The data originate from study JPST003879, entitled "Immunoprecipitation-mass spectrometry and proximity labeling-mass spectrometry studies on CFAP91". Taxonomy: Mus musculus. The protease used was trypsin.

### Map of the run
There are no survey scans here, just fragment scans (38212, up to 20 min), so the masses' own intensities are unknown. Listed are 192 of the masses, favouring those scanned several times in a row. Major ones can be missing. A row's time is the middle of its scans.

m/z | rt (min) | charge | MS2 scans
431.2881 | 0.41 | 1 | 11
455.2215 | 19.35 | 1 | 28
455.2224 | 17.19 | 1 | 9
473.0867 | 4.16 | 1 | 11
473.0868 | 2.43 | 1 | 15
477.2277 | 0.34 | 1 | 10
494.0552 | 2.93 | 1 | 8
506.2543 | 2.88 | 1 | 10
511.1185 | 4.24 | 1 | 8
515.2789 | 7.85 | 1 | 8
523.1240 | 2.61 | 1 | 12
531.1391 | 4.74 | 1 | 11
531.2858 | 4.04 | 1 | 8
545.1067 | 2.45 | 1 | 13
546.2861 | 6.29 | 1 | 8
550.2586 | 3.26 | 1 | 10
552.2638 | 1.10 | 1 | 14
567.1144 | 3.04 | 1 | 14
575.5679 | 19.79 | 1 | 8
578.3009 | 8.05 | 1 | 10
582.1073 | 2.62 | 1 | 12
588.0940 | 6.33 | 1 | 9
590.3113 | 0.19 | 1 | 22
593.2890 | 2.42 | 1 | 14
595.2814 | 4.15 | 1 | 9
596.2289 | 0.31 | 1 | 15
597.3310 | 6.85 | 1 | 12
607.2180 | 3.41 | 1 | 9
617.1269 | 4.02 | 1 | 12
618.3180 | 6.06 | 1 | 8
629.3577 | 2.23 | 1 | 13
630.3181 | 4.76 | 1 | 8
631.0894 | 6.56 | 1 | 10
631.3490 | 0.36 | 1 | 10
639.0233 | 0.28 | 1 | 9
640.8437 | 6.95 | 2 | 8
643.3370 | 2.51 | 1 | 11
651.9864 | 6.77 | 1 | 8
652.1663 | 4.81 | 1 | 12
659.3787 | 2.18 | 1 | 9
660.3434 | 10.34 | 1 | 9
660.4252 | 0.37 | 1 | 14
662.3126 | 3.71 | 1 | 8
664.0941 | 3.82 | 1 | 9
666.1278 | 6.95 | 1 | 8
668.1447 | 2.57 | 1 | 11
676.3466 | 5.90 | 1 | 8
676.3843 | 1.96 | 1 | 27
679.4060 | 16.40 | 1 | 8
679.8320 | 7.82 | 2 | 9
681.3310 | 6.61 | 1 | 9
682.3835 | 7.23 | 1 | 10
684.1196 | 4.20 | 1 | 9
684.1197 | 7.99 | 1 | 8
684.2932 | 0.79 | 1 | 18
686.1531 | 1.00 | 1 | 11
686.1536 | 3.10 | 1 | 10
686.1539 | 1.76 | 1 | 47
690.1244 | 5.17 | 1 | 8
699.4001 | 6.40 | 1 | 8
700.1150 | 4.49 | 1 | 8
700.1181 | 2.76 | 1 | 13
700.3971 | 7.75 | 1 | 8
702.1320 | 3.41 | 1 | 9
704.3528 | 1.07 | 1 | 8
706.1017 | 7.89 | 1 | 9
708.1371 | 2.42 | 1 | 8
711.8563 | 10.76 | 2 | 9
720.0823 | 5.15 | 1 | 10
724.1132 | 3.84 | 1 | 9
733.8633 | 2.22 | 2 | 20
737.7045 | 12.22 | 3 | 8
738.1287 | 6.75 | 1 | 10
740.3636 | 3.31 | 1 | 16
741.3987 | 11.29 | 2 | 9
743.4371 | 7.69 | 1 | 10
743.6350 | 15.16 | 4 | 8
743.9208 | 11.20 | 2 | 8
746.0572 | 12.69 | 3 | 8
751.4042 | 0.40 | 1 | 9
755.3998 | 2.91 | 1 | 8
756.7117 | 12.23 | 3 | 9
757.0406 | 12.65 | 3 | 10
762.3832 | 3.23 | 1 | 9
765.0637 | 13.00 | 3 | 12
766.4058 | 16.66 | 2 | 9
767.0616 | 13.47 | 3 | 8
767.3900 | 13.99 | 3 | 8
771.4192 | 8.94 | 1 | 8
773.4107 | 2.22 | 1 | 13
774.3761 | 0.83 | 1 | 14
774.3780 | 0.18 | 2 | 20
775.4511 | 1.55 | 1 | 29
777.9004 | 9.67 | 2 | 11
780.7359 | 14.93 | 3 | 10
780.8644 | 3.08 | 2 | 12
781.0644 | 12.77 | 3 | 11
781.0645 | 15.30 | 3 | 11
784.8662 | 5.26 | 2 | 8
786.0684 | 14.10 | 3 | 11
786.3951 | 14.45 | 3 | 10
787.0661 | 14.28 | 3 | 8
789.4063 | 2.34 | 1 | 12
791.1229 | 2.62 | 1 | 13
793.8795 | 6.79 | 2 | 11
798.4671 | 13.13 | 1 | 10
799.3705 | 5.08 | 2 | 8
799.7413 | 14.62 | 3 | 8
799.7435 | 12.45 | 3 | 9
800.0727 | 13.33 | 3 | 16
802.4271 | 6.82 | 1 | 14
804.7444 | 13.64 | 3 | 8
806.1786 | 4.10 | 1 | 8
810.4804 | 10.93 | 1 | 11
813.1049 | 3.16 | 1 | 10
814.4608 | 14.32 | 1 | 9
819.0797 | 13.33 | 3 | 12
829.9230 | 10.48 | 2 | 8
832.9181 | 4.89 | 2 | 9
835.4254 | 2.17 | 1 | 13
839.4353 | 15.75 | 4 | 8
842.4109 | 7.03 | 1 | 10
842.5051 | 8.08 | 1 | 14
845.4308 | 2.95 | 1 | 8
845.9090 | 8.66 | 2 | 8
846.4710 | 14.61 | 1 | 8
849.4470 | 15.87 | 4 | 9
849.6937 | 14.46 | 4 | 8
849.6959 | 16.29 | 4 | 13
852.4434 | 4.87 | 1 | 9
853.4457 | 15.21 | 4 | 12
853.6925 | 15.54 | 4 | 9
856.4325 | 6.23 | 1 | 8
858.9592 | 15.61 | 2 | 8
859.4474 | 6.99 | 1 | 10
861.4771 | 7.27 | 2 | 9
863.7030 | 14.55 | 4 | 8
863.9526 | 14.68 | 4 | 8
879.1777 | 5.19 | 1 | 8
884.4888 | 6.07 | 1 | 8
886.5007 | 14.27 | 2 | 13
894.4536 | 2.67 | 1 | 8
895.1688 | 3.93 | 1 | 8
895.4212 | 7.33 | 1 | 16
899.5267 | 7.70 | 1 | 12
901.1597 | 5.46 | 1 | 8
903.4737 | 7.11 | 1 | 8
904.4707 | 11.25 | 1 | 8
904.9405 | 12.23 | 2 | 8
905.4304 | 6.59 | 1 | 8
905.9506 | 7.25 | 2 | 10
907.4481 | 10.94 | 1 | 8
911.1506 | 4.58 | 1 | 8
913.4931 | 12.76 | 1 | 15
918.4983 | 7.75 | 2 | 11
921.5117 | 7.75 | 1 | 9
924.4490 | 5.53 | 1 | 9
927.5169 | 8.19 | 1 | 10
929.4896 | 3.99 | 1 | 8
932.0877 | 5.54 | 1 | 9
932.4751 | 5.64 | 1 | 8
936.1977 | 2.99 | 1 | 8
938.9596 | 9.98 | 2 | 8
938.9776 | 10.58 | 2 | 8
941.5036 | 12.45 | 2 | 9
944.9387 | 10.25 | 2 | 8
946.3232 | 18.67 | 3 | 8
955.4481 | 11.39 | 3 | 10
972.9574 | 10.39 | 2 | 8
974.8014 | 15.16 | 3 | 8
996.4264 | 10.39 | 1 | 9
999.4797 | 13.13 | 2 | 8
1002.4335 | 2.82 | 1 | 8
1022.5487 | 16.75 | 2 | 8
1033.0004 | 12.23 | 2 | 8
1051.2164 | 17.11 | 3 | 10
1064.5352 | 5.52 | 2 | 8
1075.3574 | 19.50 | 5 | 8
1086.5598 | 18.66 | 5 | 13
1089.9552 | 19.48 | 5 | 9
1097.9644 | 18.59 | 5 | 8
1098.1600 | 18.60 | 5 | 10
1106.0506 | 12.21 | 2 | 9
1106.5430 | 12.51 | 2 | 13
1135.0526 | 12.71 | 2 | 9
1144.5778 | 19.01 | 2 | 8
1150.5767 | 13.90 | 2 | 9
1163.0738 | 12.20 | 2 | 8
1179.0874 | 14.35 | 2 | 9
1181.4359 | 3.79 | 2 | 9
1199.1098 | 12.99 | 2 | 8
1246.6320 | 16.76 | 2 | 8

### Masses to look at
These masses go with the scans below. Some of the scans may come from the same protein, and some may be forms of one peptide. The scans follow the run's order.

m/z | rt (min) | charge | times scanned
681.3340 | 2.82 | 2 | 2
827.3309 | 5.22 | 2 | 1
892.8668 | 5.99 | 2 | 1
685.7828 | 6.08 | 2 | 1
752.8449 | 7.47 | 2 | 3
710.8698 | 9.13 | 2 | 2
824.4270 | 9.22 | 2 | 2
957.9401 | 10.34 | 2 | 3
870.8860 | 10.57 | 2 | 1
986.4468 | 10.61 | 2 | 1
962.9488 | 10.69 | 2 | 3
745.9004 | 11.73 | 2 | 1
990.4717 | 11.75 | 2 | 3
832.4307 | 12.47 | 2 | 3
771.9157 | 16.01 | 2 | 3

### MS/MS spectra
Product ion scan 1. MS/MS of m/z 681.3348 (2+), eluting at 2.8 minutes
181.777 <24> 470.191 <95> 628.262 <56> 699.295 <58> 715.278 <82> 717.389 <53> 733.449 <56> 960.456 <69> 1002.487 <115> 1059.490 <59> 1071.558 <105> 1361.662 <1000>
Fragment annotation:
717.389 → y6
960.456 → y8
1059.490 → b10
1071.558 → y9-NH3
628.262 → b6-NH3
715.278 → b7-NH3
1361.662 → prec
Ranking:
1. ASDKENSIVDQR | 75%
Source protein: RNA-binding protein 44 (Rbm44, Q3V089), if the peptide is right

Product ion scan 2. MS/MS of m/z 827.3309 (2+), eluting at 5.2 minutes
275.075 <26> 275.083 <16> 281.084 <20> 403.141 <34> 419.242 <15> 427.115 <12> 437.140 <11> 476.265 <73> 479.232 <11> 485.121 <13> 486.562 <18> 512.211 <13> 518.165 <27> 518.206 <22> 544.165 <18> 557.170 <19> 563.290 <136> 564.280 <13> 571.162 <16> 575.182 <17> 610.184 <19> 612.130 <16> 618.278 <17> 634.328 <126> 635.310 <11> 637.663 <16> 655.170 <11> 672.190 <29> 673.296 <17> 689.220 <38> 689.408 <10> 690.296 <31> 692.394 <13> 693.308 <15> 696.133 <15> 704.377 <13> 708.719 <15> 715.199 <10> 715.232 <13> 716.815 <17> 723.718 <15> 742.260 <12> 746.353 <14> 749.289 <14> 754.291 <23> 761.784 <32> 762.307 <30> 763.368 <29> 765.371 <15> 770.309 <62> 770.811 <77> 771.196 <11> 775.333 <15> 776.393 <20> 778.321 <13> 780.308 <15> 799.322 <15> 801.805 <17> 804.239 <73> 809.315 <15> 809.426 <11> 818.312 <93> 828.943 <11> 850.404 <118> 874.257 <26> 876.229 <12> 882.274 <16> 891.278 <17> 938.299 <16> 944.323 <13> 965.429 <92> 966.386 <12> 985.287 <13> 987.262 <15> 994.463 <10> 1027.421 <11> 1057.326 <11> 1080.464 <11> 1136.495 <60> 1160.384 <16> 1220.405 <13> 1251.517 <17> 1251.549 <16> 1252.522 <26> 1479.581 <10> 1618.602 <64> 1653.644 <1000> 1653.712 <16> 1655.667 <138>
Fragment annotation:
419.242 → y3
476.265 → y4
563.290 → y5
634.328 → y6
763.368 → y7
850.404 → y8
965.429 → y9
1136.495 → y11
1251.517 → y12
690.296 → y13++
770.309 → y14++
275.083 → b3
403.141 → b4
518.165 → b5
575.182 → b6
689.220 → b7
891.278 → b9
746.353 → y7-NH3
761.784 → y14-NH3++
557.170 → b6-H2O
874.257 → b9-NH3
1160.384 → b12-H2O
818.312 → prec-H2O++
1653.644 → prec
770.811 → y14++ 13C
1252.522 → y12 13C
Ranking:
1. GGC[Carbamidomethyl]QDGNDSEASGPFR | 99%
Source protein: ATP-dependent RNA helicase DDX4 (Ddx4, Q61496)

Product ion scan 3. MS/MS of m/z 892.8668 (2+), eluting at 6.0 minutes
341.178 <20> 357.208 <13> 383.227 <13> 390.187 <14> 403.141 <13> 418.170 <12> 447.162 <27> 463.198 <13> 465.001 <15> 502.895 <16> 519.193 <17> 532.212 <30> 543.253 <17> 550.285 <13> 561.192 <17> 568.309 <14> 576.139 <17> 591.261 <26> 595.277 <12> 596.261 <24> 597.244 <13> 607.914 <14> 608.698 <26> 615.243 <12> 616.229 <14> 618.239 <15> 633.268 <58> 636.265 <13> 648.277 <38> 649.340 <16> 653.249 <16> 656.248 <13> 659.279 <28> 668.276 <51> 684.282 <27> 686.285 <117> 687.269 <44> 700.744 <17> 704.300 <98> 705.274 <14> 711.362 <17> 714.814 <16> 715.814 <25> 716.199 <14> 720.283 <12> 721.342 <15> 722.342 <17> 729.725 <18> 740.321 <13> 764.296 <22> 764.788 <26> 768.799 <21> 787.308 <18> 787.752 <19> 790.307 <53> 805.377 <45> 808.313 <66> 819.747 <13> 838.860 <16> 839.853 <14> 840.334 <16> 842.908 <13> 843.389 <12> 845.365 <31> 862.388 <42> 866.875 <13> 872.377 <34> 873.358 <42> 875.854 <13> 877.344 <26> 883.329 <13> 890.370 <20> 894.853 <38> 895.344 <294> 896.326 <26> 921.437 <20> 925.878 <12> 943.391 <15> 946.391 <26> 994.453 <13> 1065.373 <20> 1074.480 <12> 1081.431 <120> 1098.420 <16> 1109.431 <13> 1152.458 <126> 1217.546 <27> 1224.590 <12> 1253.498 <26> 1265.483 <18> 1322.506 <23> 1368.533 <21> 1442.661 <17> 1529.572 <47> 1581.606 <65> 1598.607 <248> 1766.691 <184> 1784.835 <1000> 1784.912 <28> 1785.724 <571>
Fragment annotation:
463.198 → y3
591.261 → y4
648.277 → y5
808.313 → y6
895.344 → y7
1081.431 → y8
1152.458 → y9
1253.498 → y10
684.282 → y11++
764.296 → y12++
1598.607 → y13
418.170 → b4
532.212 → b5
633.268 → b6
704.300 → b7
890.370 → b8
1322.506 → b12
877.344 → y7-H2O
618.239 → y10-H2O++
1581.606 → y13-NH3
840.334 → y14-H2O++
615.243 → b6-H2O
616.229 → b6-NH3
686.285 → b7-H2O
687.269 → b7-NH3
872.377 → b8-H2O
873.358 → b8-NH3
447.162 → int. AC[Carbamidomethyl]NT
Ranking:
1. SVAC[Carbamidomethyl]NTAWSC[Carbamidomethyl]GQQC[Carbamidomethyl]R | 99%
Source protein: RNA-binding protein 44 (Rbm44, Q3V089)
Likely co-fragmented peptide: IKDPDAAKPEDWDER [z=2] - b3 357.208, b7 711.362, y5 720.283, y8 1074.480

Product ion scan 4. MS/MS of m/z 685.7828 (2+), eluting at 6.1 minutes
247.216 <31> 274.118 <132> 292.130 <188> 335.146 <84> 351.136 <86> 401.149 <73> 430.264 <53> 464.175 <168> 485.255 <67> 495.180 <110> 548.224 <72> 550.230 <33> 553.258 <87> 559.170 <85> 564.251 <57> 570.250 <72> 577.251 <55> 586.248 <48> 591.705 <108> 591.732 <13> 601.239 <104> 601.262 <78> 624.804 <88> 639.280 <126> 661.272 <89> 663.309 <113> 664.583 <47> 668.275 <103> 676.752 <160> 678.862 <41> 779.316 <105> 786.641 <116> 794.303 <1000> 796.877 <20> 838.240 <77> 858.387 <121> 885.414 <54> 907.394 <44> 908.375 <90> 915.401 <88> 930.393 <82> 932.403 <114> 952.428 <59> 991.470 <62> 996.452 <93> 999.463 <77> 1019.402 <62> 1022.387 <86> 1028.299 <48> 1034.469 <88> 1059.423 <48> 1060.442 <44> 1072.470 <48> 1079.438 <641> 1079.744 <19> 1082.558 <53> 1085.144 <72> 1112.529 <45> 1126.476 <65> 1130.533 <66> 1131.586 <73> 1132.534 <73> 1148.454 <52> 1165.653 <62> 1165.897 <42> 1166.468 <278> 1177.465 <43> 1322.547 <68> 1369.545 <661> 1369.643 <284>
Fragment annotation:
335.146 → y2
564.251 → y4
794.303 → y6
907.394 → y7
1079.438 → y9
1166.468 → y10
292.130 → b2
464.175 → b4
577.251 → b5
661.272 → y5-H2O
1148.454 → y10-H2O
274.118 → b2-H2O
1019.402 → b9-NH3
Ranking:
1. [Carbamidomethyl]-FSGDLDDQTC[Carbamidomethyl]R | 85%
Source protein: Lupus La protein homolog (Ssb, P32067)

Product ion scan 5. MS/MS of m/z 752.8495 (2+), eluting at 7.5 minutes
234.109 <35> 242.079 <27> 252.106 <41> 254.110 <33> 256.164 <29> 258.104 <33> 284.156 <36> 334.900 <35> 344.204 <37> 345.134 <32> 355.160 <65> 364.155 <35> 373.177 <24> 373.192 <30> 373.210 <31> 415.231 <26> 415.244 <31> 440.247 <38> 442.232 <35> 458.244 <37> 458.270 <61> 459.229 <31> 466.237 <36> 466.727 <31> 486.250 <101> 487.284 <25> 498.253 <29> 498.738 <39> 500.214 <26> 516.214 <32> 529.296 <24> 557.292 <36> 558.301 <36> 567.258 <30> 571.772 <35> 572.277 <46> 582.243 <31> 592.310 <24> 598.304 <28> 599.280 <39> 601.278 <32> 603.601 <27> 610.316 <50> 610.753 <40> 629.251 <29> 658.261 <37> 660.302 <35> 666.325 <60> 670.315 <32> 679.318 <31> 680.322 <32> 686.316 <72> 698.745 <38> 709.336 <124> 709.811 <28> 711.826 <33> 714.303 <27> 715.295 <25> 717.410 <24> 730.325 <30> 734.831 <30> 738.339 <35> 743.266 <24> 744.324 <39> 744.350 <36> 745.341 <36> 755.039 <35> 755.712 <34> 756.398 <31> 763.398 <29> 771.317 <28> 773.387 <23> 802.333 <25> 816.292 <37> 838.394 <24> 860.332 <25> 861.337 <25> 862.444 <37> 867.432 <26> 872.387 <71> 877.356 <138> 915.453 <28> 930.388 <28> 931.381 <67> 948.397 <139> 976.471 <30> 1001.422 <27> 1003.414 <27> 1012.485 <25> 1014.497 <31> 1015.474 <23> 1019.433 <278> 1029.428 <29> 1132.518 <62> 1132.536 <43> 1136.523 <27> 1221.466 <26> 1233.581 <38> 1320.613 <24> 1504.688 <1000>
Fragment annotation:
500.214 → y4
599.280 → y5
714.303 → y6
877.356 → y7
948.397 → y8
1019.433 → y9
1132.536 → y10
1233.581 → y11
1320.613 → y12
709.336 → y13++
373.177 → b4
486.250 → b5
557.292 → b6
571.772 → b11++
679.318 → b13++
345.134 → y3-H2O
582.243 → y5-NH3
860.332 → y7-NH3
930.388 → y8-H2O
931.381 → y8-NH3
1001.422 → y9-H2O
254.110 → b3-H2O
355.160 → b4-H2O
610.316 → b7-H2O
773.387 → b8-H2O
670.315 → b13-H2O++
529.296 → a6
744.324 → prec-NH3++
1504.688 → prec
256.164 → int. IAA
373.210 → int. STIA
572.277 → b11++ 13C
861.337 → y7-NH3 13C
Ranking:
1. SPSTIAAYDVHNTE | 99%
Source protein: Spermatogenesis-associated protein 33 (Spata33, Q8C624)

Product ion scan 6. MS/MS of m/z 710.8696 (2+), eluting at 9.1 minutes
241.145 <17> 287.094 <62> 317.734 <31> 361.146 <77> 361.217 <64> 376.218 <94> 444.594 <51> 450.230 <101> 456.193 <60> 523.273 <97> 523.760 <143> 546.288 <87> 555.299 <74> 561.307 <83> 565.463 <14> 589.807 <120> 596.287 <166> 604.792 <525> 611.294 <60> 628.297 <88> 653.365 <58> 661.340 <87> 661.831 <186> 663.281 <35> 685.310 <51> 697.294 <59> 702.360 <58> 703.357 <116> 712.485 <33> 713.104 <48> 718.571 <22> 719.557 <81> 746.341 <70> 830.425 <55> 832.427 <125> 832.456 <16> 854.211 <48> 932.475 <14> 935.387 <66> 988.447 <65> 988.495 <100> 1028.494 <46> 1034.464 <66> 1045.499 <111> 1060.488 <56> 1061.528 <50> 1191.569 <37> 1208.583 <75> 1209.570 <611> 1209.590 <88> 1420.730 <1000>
Fragment annotation:
361.217 → y3
555.299 → y5
702.360 → y6
830.425 → y7
988.495 → y9
1045.499 → y10
1208.583 → y11
604.792 → y11++
661.340 → y12++
376.218 → b3
1028.494 → y10-NH3
1191.569 → y11-NH3
596.287 → y11-NH3++
1420.730 → prec
1209.590 → y11 13C
Ranking:
1. VIYGGTQFGHSVR | 99%
Source protein: ATP-dependent RNA helicase DDX4 (Ddx4, Q61496)

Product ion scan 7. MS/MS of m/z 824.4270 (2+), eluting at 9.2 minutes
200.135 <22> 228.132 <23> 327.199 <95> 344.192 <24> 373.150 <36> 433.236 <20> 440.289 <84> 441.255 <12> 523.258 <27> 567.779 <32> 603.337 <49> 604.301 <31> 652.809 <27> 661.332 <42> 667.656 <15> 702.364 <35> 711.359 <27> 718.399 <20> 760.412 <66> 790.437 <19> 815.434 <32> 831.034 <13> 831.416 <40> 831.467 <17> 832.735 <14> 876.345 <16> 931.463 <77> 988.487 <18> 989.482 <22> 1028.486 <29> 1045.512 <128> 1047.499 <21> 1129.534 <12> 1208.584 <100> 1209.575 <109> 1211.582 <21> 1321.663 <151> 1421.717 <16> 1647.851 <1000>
Against scan 6, the neutral mass is about 227.11 Da heavier. Recurring here: that scan's y6, y9, y10, y11 and y12++. Shifted by that mass: scan 6's b3 to 603.337 (b5 here).
Fragment annotation:
702.364 → y6
931.463 → y8
988.487 → y9
1045.512 → y10
523.258 → y10++
1208.584 → y11
1321.663 → y12
661.332 → y12++
760.412 → y14++
228.132 → b2
327.199 → b3
440.289 → b4
603.337 → b5
344.192 → y3-NH3
1028.486 → y10-NH3
652.809 → y12-NH3++
200.135 → a2
815.434 → prec-H2O++
1647.851 → prec
989.482 → y9 13C
Ranking:
1. [Carbamidomethyl]-AVVIYGGTQFGHSVR | 85%
Source protein: ATP-dependent RNA helicase DDX4 (Ddx4, Q61496)

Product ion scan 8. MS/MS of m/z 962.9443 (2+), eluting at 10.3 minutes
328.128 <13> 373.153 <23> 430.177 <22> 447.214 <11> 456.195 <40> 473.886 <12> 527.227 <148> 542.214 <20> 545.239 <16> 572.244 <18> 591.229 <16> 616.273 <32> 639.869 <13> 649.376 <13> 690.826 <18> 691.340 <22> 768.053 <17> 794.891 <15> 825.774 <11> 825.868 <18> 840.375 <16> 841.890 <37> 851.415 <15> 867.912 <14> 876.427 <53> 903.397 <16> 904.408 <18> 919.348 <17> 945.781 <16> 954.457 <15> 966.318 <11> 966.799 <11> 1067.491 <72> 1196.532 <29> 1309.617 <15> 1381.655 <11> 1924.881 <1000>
Fragment annotation:
649.376 → y5
851.415 → y7
1067.491 → y9
1196.532 → y10
1309.617 → y11
690.826 → y12++
876.427 → y16++
373.153 → b3
545.239 → b5
616.273 → b6
867.912 → y16-NH3++
456.195 → b4-H2O
527.227 → b5-H2O
840.375 → b8-H2O
954.457 → prec-NH3++
1924.881 → prec
Ranking:
1. [Acetyl]-MQATAALETDSDKNYPK | 99%
Source protein: RNA-binding protein 44 (Rbm44, Q3V089)

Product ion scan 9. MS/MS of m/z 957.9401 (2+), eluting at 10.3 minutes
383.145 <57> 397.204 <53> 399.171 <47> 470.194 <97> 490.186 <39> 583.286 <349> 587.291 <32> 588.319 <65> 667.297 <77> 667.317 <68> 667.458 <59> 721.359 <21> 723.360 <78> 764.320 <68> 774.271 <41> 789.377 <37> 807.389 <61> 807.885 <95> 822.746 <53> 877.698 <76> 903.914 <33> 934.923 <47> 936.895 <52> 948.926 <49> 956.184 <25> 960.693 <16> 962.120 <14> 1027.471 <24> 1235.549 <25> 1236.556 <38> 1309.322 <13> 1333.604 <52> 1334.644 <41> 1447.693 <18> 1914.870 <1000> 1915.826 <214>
Fragment annotation:
789.377 → y7
1235.549 → y11
807.389 → y15++
399.171 → b3
470.194 → b4
583.286 → b5
948.926 → prec-H2O++
1914.870 → prec
807.885 → y15++ 13C
1236.556 → y11 13C
Ranking:
1. WDPAIPSC[Carbamidomethyl]QADSGLQNR | 90%
Source protein: Zona pellucida sperm-binding protein 3 receptor (Zp3r, Q60736)

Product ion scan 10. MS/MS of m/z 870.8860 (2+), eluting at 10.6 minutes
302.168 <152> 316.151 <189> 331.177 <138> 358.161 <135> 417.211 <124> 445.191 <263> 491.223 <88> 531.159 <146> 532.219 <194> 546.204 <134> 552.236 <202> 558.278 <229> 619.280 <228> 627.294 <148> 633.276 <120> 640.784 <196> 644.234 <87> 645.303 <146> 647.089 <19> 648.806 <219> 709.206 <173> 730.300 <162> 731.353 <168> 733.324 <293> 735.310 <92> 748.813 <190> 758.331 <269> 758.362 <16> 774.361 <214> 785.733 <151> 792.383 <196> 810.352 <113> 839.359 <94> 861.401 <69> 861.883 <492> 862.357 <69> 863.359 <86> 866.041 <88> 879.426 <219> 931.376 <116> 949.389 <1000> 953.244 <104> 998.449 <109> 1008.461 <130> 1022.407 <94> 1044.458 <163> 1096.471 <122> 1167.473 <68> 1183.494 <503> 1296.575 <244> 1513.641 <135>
Fragment annotation:
491.223 → y4
619.280 → y5
733.324 → y6
862.357 → y7
949.389 → y8
1096.471 → y9
1183.494 → y10
1296.575 → y11
648.806 → y11++
316.151 → b3
445.191 → b4
558.278 → b5
645.303 → b6
792.383 → b7
879.426 → b8
1008.461 → b9
931.376 → y8-H2O
627.294 → b6-H2O
774.361 → b7-H2O
861.401 → b8-H2O
861.883 → prec-H2O++
Ranking:
1. DLSELSFSENQDSNR | 99%
Source protein: RNA-binding protein 44 (Rbm44, Q3V089)

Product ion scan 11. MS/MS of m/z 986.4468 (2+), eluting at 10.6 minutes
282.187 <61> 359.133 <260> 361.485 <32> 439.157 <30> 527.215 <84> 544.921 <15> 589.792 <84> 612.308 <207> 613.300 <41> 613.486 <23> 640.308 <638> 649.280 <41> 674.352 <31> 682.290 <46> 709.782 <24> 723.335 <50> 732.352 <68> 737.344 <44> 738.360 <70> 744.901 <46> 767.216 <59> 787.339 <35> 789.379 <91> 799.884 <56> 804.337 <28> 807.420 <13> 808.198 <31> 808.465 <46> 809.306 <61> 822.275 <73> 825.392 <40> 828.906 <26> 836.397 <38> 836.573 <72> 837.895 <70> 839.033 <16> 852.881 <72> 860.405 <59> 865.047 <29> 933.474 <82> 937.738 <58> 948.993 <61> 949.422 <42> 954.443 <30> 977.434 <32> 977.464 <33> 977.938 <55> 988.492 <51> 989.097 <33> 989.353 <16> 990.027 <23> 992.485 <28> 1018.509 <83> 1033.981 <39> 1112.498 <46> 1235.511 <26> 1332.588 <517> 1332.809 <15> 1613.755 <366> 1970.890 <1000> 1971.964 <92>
Fragment annotation:
674.352 → y6
789.379 → y7
860.405 → y8
988.492 → y9
1235.511 → y11
1332.588 → y12
723.335 → y13++
1613.755 → y15
359.133 → b2
527.215 → b4
640.308 → b5
737.344 → b6
1112.498 → b9
612.308 → a5
977.434 → prec-H2O++
977.938 → prec-NH3++
Ranking:
1. [Carbamidomethyl]-WDPAIPSC[Carbamidomethyl]QADSGLQNR | 40%
Source protein: Zona pellucida sperm-binding protein 3 receptor (Zp3r, Q60736), if the peptide is right

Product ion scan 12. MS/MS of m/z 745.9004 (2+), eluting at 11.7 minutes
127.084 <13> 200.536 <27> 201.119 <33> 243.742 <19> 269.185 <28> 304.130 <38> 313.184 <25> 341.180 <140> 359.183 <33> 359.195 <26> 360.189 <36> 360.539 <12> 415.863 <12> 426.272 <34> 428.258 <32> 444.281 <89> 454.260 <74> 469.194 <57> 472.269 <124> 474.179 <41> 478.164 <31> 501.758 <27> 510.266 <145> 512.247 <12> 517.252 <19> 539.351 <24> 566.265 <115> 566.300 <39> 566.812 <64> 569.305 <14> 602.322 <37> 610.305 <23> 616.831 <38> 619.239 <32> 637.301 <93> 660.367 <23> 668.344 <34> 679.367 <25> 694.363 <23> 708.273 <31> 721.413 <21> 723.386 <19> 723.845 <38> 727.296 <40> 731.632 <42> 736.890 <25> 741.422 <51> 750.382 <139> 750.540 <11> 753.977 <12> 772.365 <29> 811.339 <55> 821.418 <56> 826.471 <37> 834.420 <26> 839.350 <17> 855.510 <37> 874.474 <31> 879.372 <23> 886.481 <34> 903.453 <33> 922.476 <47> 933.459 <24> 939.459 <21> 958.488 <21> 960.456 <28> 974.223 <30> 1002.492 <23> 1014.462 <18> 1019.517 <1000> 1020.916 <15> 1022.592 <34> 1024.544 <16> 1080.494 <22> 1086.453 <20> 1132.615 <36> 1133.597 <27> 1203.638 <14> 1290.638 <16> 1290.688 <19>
Fragment annotation:
566.265 → y4
637.301 → y5
750.382 → y6
821.418 → y7
922.476 → y8
1019.517 → y9
510.266 → y9++
1132.615 → y10
566.812 → y10++
1203.638 → y11
602.322 → y11++
1290.688 → y12
201.119 → b2
359.195 → b4
472.269 → b5
741.422 → b8
1002.492 → y9-NH3
501.758 → y9-NH3++
341.180 → b4-H2O
454.260 → b5-H2O
723.386 → b8-H2O
444.281 → a5
736.890 → prec-H2O++
Ranking:
1. SLSALPTAIAYNNR | 99%
Source protein: Sperm-associated antigen 1 (Spag1, Q80ZX8)

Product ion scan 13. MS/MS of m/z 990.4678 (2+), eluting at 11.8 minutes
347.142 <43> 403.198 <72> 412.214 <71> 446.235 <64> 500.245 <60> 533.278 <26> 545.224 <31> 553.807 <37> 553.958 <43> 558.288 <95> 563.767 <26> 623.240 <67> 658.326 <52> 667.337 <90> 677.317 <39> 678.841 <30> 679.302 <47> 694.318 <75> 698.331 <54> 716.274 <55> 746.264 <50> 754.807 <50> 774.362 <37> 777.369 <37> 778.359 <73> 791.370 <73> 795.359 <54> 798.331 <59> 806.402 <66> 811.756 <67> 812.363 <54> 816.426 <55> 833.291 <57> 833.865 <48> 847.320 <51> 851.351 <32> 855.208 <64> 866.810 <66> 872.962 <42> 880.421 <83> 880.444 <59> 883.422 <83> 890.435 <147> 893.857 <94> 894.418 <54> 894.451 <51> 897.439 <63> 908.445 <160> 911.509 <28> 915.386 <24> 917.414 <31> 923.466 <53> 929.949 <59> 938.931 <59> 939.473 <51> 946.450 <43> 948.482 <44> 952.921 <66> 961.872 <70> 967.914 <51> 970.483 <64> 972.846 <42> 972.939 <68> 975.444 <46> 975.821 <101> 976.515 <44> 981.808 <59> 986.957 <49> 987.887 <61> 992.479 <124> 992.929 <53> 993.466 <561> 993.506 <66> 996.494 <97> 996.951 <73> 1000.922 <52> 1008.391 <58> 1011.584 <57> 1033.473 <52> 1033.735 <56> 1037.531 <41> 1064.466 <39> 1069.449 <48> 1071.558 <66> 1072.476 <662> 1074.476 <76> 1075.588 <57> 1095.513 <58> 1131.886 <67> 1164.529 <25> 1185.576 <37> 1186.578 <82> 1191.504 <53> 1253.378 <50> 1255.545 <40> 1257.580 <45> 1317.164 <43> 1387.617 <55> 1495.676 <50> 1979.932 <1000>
Fragment annotation:
558.288 → y5
975.444 → y9
1072.476 → y10
1185.576 → y11
883.422 → y16++
795.359 → b7
908.445 → b8
412.214 → b4-H2O
777.369 → b7-H2O
778.359 → b7-NH3
890.435 → b8-H2O
1979.932 → prec
Ranking:
1. TLSQMSFIPDSSQPEQGK | 90%
Source protein: RNA-binding protein 44 (Rbm44, Q3V089)

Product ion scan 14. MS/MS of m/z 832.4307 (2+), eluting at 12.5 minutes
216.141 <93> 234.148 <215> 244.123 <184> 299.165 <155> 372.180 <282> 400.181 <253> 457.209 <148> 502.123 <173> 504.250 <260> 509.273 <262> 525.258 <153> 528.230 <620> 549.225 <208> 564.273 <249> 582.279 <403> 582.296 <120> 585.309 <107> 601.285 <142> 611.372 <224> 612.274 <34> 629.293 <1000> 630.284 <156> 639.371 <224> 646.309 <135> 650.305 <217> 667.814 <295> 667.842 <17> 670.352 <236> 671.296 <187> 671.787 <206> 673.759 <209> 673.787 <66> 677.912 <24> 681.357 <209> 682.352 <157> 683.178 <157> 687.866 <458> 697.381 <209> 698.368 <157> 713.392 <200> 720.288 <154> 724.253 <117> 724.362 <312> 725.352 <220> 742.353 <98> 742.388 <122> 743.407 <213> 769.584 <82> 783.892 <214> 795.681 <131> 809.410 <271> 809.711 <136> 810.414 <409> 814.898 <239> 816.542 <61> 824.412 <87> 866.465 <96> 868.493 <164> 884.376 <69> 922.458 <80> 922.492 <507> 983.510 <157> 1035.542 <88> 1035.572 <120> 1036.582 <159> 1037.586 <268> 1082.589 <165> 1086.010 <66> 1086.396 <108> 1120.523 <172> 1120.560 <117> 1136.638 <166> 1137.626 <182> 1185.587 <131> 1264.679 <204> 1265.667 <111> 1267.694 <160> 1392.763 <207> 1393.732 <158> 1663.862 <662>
Fragment annotation:
234.148 → y2
525.258 → y4
582.296 → y5
681.357 → y6
809.410 → y7
922.492 → y8
1035.572 → y9
1136.638 → y10
1264.679 → y11
1392.763 → y12
400.181 → b3
629.293 → b5
742.388 → b6
983.510 → b8
1082.589 → b9
564.273 → y5-H2O
687.866 → y12-H2O++
612.274 → b5-NH3
724.362 → b6-H2O
725.352 → b6-NH3
1663.862 → prec
Ranking:
1. [Carbamidomethyl]-DVQQTILQVGQYSK | 70%
Source protein: ATP-dependent RNA helicase DDX4 (Ddx4, Q61496), if the peptide is right

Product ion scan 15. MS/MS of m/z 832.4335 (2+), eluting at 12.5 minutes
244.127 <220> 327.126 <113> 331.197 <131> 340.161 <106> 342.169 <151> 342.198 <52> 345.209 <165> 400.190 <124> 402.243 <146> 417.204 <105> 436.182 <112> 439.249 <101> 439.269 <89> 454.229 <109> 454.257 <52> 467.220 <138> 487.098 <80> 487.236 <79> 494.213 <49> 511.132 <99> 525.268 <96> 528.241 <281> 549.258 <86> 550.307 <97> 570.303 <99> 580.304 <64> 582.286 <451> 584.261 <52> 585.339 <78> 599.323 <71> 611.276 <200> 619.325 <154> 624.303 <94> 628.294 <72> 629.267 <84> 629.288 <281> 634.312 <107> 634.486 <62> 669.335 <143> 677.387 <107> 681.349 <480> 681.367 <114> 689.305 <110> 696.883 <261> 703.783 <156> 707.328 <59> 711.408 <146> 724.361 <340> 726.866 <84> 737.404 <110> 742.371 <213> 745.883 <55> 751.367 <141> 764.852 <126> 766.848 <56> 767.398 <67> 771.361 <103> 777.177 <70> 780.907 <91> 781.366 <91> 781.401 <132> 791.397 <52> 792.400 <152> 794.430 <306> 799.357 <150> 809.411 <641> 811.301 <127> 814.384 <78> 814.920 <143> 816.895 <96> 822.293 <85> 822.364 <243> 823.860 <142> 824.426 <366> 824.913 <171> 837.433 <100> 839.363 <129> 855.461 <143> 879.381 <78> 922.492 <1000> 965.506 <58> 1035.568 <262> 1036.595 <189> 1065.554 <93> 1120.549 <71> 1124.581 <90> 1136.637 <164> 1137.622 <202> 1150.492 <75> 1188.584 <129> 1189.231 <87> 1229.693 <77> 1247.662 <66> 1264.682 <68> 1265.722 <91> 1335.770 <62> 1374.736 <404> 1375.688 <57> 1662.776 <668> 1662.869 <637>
Fragment annotation:
525.268 → y4
582.286 → y5
681.349 → y6
809.411 → y7
922.492 → y8
1035.568 → y9
1136.637 → y10
1264.682 → y11
696.883 → y12++
400.190 → b3
528.241 → b4
629.288 → b5
742.371 → b6
855.461 → b7
791.397 → y7-H2O
792.400 → y7-NH3
1247.662 → y11-NH3
1374.736 → y12-H2O
737.404 → y13-H2O++
611.276 → b5-H2O
724.361 → b6-H2O
837.433 → b7-H2O
965.506 → b8-H2O
1065.554 → b9-NH3
244.127 → a2
436.182 → int. GQYS
Ranking:
1. [Carbamidomethyl]-DVQQTILQVGQYSK | 45%
2. D[Carbamidomethyl]VQQTILQVGQYSK | 20%
These differ only in where the modification sits.
Source protein: ATP-dependent RNA helicase DDX4 (Ddx4, Q61496), if the peptide is right

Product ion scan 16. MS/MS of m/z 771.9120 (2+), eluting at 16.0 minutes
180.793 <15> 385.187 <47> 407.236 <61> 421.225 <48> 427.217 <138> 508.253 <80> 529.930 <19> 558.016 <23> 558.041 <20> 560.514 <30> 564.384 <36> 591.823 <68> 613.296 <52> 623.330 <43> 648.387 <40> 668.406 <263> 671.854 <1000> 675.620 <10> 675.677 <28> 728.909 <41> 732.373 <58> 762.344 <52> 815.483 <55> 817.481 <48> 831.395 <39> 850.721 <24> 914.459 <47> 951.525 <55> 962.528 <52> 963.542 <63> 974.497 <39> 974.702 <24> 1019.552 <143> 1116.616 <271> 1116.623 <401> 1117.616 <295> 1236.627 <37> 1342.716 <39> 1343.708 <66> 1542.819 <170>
Fragment annotation:
668.406 → y6
815.483 → y7
962.528 → y8
1019.552 → y9
1116.623 → y10
623.330 → y11++
1342.716 → y12
671.854 → y12++
427.217 → b4
1542.819 → prec
Ranking:
1. SLPEPGFFSPVIPR | 99%
Source protein: RNA-binding protein 44 (Rbm44, Q3V089)

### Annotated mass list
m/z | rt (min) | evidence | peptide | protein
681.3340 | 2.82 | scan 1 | ASDKENSIVDQR (uncertain) | Rbm44, if the peptide is right
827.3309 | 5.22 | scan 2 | GGC[Carbamidomethyl]QDGNDSEASGPFR | Ddx4
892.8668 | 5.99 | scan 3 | SVAC[Carbamidomethyl]NTAWSC[Carbamidomethyl]GQQC[Carbamidomethyl]R | Rbm44
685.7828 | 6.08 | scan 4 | [Carbamidomethyl]-FSGDLDDQTC[Carbamidomethyl]R | Ssb
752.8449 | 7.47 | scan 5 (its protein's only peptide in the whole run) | SPSTIAAYDVHNTE | Spata33 (rests on one peptide)
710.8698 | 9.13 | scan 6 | VIYGGTQFGHSVR | Ddx4
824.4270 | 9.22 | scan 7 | [Carbamidomethyl]-AVVIYGGTQFGHSVR | Ddx4
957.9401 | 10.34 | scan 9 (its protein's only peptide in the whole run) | WDPAIPSC[Carbamidomethyl]QADSGLQNR | Zp3r (rests on one peptide)
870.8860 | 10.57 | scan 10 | DLSELSFSENQDSNR | Rbm44
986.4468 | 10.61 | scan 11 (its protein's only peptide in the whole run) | [Carbamidomethyl]-WDPAIPSC[Carbamidomethyl]QADSGLQNR (only a guess) | Zp3r, if the peptide is right (rests on one peptide)
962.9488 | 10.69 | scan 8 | [Acetyl]-MQATAALETDSDKNYPK | Rbm44
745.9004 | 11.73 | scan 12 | SLSALPTAIAYNNR | Spag1
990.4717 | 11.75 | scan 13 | TLSQMSFIPDSSQPEQGK | Rbm44
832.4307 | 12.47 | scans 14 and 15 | [Carbamidomethyl]-DVQQTILQVGQYSK (uncertain) | Ddx4, if the peptide is right
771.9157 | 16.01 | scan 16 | SLPEPGFFSPVIPR | Rbm44

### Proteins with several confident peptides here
- Scans 2, 6 and 7: 3 peptides of ATP-dependent RNA helicase DDX4 (Ddx4, Q61496). These scans cover residues 106-121 and 369-383 of its 702 residues. Scans 14 and 15 may belong here too.
- Scans 3, 8, 10, 13 and 16: 5 peptides of RNA-binding protein 44 (Rbm44, Q3V089). These scans cover residues 1-17, 74-88, 377-390, 480-494 and 694-711 of its 1013 residues. Scan 1 may belong here too.